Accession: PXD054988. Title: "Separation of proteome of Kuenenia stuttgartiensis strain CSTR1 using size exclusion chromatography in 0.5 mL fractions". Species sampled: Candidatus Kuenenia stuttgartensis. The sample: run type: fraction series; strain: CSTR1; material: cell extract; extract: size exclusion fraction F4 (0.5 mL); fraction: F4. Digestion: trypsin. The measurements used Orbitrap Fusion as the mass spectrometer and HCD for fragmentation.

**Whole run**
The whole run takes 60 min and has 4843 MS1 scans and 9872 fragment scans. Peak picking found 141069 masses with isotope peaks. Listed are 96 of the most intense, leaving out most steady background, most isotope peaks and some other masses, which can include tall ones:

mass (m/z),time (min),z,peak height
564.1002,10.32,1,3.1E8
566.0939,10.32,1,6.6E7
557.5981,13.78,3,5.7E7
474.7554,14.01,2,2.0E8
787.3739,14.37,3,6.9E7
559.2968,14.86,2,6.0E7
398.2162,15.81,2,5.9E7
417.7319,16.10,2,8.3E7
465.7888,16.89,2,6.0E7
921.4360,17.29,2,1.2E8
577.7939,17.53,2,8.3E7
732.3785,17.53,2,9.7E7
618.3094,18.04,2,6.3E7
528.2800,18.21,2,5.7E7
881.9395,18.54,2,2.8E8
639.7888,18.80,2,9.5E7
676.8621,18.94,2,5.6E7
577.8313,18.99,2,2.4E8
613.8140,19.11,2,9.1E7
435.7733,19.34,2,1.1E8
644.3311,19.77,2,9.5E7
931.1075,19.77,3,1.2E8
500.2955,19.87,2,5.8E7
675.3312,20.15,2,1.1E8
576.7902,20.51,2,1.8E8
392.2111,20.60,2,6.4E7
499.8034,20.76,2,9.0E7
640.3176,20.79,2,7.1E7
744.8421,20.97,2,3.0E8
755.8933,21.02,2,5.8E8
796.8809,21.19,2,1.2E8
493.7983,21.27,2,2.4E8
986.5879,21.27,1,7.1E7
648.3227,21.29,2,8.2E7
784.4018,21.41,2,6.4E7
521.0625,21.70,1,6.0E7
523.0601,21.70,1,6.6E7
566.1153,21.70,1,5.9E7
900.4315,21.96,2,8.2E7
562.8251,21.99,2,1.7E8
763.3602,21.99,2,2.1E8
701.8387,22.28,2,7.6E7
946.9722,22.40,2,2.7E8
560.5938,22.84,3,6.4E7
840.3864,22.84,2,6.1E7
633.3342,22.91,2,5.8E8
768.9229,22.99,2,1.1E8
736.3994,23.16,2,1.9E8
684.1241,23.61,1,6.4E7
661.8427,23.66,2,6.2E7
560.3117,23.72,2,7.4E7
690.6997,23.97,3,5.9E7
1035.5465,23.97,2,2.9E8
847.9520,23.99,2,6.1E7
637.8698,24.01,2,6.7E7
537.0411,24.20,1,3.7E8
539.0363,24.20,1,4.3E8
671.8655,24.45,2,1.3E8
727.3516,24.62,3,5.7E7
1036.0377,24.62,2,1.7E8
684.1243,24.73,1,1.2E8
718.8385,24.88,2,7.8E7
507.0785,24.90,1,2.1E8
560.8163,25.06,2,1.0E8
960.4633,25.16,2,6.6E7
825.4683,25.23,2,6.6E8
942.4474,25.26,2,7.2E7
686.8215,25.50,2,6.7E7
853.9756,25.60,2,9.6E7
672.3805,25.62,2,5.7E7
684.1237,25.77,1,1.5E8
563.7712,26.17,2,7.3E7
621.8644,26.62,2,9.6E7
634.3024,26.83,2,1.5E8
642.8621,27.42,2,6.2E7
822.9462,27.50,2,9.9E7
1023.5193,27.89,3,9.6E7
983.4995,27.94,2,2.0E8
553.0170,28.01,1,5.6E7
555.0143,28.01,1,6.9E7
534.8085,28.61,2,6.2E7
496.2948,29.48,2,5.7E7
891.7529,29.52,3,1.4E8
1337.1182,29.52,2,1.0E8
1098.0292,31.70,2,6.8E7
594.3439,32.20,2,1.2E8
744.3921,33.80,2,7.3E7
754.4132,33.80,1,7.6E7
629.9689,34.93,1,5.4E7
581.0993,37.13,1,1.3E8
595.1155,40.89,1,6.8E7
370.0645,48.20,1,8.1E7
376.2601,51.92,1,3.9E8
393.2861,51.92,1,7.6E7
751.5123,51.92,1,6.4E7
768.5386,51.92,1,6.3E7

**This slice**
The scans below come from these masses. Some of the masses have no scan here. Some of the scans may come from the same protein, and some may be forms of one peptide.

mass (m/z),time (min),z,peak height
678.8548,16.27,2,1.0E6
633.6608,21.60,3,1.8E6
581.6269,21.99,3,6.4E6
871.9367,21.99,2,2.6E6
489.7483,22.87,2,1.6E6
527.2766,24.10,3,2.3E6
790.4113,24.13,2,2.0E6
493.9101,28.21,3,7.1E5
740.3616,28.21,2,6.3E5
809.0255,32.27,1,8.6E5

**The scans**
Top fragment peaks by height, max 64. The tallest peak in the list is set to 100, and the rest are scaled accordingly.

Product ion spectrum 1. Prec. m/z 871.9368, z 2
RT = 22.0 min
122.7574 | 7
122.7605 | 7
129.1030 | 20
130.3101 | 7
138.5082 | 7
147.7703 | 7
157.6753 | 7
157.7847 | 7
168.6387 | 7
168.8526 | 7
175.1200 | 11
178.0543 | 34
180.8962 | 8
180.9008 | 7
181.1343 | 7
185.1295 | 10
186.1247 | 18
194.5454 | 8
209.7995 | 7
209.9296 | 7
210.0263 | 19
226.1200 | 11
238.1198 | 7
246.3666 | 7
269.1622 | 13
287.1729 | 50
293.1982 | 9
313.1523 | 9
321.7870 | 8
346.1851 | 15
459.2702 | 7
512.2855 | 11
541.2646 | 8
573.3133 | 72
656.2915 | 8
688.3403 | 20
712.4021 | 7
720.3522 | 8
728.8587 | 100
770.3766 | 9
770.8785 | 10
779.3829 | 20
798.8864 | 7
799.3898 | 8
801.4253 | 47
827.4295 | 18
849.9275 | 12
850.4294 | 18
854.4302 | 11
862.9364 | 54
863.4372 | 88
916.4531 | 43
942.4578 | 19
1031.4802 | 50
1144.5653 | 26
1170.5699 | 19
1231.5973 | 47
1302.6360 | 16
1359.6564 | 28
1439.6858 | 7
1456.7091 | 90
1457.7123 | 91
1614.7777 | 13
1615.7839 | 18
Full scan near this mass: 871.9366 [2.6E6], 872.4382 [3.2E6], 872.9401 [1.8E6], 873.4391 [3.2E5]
What each peak is: 175.1200 y1, 186.1247 b2, 226.1200 internal-PGA, 269.1622 b3-H2O, 287.1729 b3, 313.1523 internal-GTPG, 346.1851 y3, 459.2702 y4, 512.2855 b6, 541.2646 internal-PGASID, 573.3133 y5, 688.3403 y6, 712.4021 b8, 720.3522 y14-NH3++, 728.8587 y14++, 770.3766 y15-H2O++, 770.8785 y15-H2O++ isotope, 779.3829 y15++, 798.8864 y16-H2O++, 799.3898 y16-H2O++ isotope, 801.4253 y7, 827.4295 b9, 862.9364 parent-H2O++, 863.4372 parent-H2O++ isotope, 916.4531 y8, 942.4578 b10, 1031.4802 y9, 1144.5653 y10, 1170.5699 b12, 1231.5973 y11, 1302.6360 y12, 1359.6564 y13, 1439.6858 y14-NH3, 1456.7091 y14, 1457.7123 y14 isotope, 1614.7777 y16, 1615.7839 y16 isotope
Suggested sequence: KGTPGASIDDIDNLGNR
Confidence: 99%
Other contenders: -

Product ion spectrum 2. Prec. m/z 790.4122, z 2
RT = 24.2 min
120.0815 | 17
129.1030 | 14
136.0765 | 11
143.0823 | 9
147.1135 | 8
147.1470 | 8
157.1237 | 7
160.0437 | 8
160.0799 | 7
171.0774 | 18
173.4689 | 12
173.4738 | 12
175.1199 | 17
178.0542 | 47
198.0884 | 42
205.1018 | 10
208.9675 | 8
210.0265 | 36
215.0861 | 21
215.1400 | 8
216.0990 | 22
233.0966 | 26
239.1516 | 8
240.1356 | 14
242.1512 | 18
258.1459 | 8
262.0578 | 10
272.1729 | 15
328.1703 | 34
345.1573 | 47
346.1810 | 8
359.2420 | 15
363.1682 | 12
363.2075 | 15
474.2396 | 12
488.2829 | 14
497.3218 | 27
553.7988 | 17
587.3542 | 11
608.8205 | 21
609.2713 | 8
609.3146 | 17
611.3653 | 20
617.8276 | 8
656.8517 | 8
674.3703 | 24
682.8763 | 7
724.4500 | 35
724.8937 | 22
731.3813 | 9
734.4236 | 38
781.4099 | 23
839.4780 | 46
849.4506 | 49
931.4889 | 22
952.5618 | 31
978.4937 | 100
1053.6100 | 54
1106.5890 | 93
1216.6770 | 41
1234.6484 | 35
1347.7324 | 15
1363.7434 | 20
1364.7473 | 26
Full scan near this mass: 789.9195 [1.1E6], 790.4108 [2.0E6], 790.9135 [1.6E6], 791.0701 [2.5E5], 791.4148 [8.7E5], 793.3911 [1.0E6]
What each peak is: 120.0815 immonium F, 175.1199 y1, 205.1018 a2, 215.0861 b2-H2O, 215.1400 internal-TL, 233.0966 b2, 240.1356 internal-KE-H2O, 242.1512 internal-LQ, 258.1459 internal-KE, 328.1703 b3-H2O, 346.1810 b3, 359.2420 y3, 474.2396 b4, 488.2829 y4, 553.7988 y9++, 587.3542 y5, 608.8205 y10-H2O++, 609.3146 y10-NH3++, 617.8276 y10++, 674.3703 y11++, 724.8937 y12++, 731.3813 b6, 734.4236 y6, 781.4099 parent-H2O++, 849.4506 y7, 978.4937 y8, 1106.5890 y9, 1234.6484 y10, 1347.7324 y11
Suggested sequence: MTLQKEDFVEAIR
Confidence: 99%
Other contenders: -

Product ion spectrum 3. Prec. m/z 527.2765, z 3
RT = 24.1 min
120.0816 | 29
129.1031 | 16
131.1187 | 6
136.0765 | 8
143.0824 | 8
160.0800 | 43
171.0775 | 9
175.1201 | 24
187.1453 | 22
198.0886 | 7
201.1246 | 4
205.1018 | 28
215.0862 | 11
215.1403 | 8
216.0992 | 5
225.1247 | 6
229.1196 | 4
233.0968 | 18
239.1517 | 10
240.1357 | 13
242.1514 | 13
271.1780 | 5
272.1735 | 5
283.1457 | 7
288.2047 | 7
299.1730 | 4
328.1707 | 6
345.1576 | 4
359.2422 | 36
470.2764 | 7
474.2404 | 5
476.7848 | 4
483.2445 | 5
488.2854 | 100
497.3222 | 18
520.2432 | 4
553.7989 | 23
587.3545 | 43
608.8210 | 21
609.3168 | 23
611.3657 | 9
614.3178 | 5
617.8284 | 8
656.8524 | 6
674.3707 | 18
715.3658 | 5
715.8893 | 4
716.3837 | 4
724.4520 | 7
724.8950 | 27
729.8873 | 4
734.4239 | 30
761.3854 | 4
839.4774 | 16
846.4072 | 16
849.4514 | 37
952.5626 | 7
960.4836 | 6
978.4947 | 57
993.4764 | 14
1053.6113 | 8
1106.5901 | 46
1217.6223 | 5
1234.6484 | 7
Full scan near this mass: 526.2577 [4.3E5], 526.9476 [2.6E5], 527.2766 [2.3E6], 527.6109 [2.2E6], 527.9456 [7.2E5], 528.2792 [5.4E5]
Same neutral mass as scan 2, at another charge and at about the same time. Recurring here: that scan's y7, y8, y9, y9++, y10, y10++, y11++ and y12++.
What each peak is: 120.0816 immonium F, 175.1201 y1, 187.1453 internal-TL-CO, 201.1246 internal-VE-CO, 205.1018 a2, 215.0862 b2-H2O, 215.1403 internal-TL, 229.1196 internal-VE, 233.0968 b2, 242.1514 internal-LQ, 271.1780 y2-NH3, 288.2047 y2, 328.1707 b3-H2O, 359.2422 y3, 470.2764 y4-H2O, 474.2404 b4, 488.2854 y4, 520.2432 internal-KEDF, 553.7989 y9++, 587.3545 y5, 608.8210 y10-H2O++, 609.3168 y10-NH3++, 617.8284 y10++, 674.3707 y11++, 715.8893 y12-H2O++, 716.3837 y12-NH3++, 724.8950 y12++, 734.4239 y6, 846.4072 b7, 849.4514 y7, 960.4836 y8-H2O, 978.4947 y8, 993.4764 b8, 1106.5901 y9, 1217.6223 y10-NH3, 1234.6484 y10
Suggested sequence: MTLQKEDFVEAIR
Confidence: 99%
Other contenders: -

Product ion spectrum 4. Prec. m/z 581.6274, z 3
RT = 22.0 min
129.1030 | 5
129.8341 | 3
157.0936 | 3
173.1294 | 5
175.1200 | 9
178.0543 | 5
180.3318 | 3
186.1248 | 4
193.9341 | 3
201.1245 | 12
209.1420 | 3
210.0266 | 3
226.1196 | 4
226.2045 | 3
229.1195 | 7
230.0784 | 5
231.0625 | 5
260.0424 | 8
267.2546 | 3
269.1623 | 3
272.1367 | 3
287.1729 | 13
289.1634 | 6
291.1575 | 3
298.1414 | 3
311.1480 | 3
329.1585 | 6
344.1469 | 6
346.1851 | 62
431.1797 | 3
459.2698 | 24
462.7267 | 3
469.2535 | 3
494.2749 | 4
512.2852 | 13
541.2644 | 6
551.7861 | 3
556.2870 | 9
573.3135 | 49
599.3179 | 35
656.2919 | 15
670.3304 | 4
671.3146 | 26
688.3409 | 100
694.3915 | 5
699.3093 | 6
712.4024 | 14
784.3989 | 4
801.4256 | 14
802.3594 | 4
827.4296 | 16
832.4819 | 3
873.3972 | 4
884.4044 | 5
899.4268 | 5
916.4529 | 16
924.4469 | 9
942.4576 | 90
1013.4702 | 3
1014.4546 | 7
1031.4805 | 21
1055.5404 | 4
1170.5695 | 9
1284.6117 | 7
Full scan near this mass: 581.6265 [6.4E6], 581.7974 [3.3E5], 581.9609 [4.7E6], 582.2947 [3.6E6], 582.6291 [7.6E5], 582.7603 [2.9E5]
The same neutral mass as scan 1, in a different charge state and at about the same time. Recurring here: that scan's y1, y3, y4, y5, y6, y7, y8 and y9.
What each peak is: 173.1294 internal-SI-CO, 175.1200 y1, 186.1248 b2, 201.1245 internal-SI, 226.1196 internal-PGA, 229.1195 internal-ID, 230.0784 internal-DN, 231.0625 internal-DD, 269.1623 b3-H2O, 272.1367 y2-NH3, 287.1729 b3, 289.1634 y2, 291.1575 b7-H2O++, 329.1585 y3-NH3, 344.1469 internal-IDD, 346.1851 y3, 431.1797 internal-SIDD, 459.2698 y4, 462.7267 b10-H2O++, 494.2749 b6-H2O, 512.2852 b6, 541.2644 internal-PGASID, 556.2870 y5-NH3, 573.3135 y5, 599.3179 b7, 670.3304 y6-H2O, 671.3146 y6-NH3, 688.3409 y6, 694.3915 b8-H2O, 712.4024 b8, 784.3989 y7-NH3, 801.4256 y7, 827.4296 b9, 899.4268 y8-NH3, 916.4529 y8, 924.4469 b10-H2O, 942.4576 b10, 1013.4702 y9-H2O, 1014.4546 y9-NH3, 1031.4805 y9, 1055.5404 b11, 1170.5695 b12, 1284.6117 b13
Suggested sequence: KGTPGASIDDIDNLGNR
Confidence: 99%
Other contenders: -

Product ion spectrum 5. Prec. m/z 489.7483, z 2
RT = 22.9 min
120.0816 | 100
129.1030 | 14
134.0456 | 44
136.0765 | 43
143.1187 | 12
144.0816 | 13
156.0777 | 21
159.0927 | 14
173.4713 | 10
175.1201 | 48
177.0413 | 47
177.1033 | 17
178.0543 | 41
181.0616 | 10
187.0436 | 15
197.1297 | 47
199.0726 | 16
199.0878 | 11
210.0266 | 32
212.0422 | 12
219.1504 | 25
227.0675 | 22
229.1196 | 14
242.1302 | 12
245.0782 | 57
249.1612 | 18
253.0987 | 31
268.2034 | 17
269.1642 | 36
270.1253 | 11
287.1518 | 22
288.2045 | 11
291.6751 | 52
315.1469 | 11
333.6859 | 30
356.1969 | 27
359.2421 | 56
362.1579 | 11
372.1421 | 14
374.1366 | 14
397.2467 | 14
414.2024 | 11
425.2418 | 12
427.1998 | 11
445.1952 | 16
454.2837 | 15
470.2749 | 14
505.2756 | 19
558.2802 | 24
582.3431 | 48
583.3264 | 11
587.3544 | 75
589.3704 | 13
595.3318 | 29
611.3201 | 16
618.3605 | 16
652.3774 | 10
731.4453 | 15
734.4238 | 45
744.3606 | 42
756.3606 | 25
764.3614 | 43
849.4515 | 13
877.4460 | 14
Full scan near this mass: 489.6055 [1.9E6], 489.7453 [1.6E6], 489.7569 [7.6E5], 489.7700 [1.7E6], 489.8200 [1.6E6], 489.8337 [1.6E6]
Compared with scan 3, the neutral mass is about 601.33 Da lighter. Recurring here: scan 3's y1, y2, y3, y5, y6 and y7. Moved by the same mass: that scan's b7 to 245.0782 (b2 here).
What each peak is: 120.0816 immonium F, 175.1201 y1, 227.0675 b2-H2O, 245.0782 b2, 288.2045 y2, 359.2421 y3, 374.1366 b3-H2O, 470.2749 y4-H2O, 587.3544 y5, 734.4238 y6, 849.4515 y7
Suggested sequence: EDFVEAIR
Confidence: 99%
Other contenders: -

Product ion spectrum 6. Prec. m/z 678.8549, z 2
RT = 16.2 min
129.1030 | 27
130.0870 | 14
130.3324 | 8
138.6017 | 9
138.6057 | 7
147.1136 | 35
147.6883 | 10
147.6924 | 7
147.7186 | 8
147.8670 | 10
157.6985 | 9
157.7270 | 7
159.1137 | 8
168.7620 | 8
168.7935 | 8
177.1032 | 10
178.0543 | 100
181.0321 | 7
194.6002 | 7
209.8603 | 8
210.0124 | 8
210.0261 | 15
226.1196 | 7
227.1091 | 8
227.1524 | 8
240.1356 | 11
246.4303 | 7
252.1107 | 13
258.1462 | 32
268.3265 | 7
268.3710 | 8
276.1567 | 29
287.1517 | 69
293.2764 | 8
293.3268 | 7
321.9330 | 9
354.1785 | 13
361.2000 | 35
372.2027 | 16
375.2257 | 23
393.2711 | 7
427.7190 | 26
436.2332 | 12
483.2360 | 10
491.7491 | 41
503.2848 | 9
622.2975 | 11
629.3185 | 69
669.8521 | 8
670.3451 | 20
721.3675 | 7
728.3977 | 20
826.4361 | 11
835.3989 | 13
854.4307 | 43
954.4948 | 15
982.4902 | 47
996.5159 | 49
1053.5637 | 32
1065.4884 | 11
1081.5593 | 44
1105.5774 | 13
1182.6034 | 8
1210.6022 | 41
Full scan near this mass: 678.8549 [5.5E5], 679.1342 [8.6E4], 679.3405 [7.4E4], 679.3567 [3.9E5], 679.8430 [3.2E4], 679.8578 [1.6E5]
What each peak is: 129.1030 y1-H2O, 130.0870 y1-NH3, 147.1136 y1, 177.1032 a1, 226.1196 internal-PQ, 258.1462 y2-H2O, 276.1567 y2, 354.1785 internal-PQQ, 361.2000 b2, 375.2257 y3, 427.7190 b7++, 483.2360 b8-NH3++, 491.7491 b8++, 503.2848 y4, 622.2975 internal-PGNPQQ, 629.3185 b5, 669.8521 parent-H2O++, 670.3451 parent-NH3++, 728.3977 y6, 826.4361 a7, 854.4307 b7, 954.4948 a8, 982.4902 b8, 996.5159 y9, 1053.5637 a9, 1081.5593 b9, 1182.6034 a10, 1210.6022 b10
Suggested sequence: (+57.02)-FRPGNPQQVEK
Confidence: 60%
Other contenders: something unlisted, 40%

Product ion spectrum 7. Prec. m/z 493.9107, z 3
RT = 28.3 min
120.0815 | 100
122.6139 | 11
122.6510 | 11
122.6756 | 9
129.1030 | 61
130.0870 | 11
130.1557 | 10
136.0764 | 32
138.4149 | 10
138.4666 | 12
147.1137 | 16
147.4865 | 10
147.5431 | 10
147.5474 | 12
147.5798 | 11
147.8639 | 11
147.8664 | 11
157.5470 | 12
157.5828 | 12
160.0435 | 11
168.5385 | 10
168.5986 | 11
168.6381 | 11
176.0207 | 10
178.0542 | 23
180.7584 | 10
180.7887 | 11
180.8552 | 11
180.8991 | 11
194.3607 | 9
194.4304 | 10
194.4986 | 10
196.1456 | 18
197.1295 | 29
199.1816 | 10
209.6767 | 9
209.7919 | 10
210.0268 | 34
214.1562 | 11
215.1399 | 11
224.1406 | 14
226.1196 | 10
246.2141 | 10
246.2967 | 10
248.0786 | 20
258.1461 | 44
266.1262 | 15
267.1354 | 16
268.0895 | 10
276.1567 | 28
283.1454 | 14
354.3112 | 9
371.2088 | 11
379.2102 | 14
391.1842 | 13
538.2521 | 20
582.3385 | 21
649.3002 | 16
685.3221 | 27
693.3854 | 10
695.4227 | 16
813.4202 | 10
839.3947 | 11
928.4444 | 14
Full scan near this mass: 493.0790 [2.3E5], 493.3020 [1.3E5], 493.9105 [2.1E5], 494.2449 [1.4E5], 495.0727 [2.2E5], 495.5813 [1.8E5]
What each peak is: 120.0815 immonium F, 129.1030 y1-H2O, 130.0870 y1-NH3, 136.0764 immonium Y, 147.1137 y1, 214.1562 a2, 224.1406 b2-H2O, 258.1461 y2-H2O, 276.1567 y2, 371.2088 b3-H2O, 391.1842 y3, 538.2521 y4, 649.3002 b5-H2O, 685.3221 y5, 813.4202 y6, 928.4444 y7
Suggested sequence: QLFYDKFFDEK
Confidence: 99%
Other contenders: -

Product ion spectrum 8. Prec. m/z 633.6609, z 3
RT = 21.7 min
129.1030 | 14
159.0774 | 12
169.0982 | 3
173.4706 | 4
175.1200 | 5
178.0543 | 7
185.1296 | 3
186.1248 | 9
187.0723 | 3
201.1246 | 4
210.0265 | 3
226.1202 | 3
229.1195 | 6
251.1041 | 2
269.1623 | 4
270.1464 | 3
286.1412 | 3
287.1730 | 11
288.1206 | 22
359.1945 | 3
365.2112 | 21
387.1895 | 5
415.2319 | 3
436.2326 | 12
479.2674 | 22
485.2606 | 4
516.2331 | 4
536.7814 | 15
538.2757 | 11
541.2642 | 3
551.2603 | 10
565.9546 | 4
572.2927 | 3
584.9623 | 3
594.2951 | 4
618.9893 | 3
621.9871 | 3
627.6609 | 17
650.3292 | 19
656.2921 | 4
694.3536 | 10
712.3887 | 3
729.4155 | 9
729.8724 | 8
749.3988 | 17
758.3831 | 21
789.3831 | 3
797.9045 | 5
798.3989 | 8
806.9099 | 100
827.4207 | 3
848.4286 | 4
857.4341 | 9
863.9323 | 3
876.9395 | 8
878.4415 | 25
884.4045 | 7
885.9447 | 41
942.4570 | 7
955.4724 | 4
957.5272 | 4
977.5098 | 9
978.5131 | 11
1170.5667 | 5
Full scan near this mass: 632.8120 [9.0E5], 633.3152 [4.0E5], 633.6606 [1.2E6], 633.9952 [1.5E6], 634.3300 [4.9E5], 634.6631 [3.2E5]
Compared with scan 4, the neutral mass is about 156.10 Da heavier. Shared peaks include that scan's b2, b3, b10, b12 and y1. Shifted by that mass: that scan's y5 to 729.4155 (y6 here), y7 to 957.5272 (y8 here).
What each peak is: 159.0774 internal-GT, 169.0982 b2-NH3, 175.1200 y1, 186.1248 b2, 201.1246 internal-SI, 226.1202 internal-PGA, 229.1195 internal-ID, 269.1623 b3-H2O, 270.1464 b3-NH3, 287.1730 b3, 365.2112 y6++, 387.1895 internal-ASID, 479.2674 y8++, 485.2606 y4-NH3, 536.7814 y9++, 538.2757 y15+++, 541.2642 internal-PGASID, 594.2951 y10++, 627.6609 parent-H2O+++, 694.3536 y12++, 729.4155 y6, 729.8724 y13++, 758.3831 y14++, 797.9045 y15-H2O++, 798.3989 y15-NH3++, 806.9099 y15++, 848.4286 y16-H2O++, 857.4341 y16++, 876.9395 y17-H2O++, 885.9447 y17++, 942.4570 b10, 957.5272 y8, 1170.5667 b12
Suggested sequence: KGTPGASIDDIDNLGNRR
Confidence: 99%
Other contenders: -

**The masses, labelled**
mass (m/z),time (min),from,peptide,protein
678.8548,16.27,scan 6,(+57.02)-FRPGNPQQVEK (uncertain),"rpoB, if the peptide is right"
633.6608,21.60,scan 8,KGTPGASIDDIDNLGNRR,rpoB
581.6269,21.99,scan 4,KGTPGASIDDIDNLGNR,rpoB
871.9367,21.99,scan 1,KGTPGASIDDIDNLGNR,rpoB
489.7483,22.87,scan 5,EDFVEAIR,rpoB
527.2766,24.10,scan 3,MTLQKEDFVEAIR,rpoB
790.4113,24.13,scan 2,MTLQKEDFVEAIR,rpoB
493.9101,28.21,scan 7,QLFYDKFFDEK,rpoB
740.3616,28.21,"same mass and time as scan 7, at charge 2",QLFYDKFFDEK,rpoB
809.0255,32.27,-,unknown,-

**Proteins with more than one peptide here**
- Scans 1, 2, 3, 4, 5, 7 and 8: 5 peptides of DNA-directed RNA polymerase subunit beta (rpoB, Q1Q128, Kuenenia stuttgartiensis). These scans cover residues 313-323, 348-360 and 367-384 of its 1230 residues. Scan 6 may belong here too.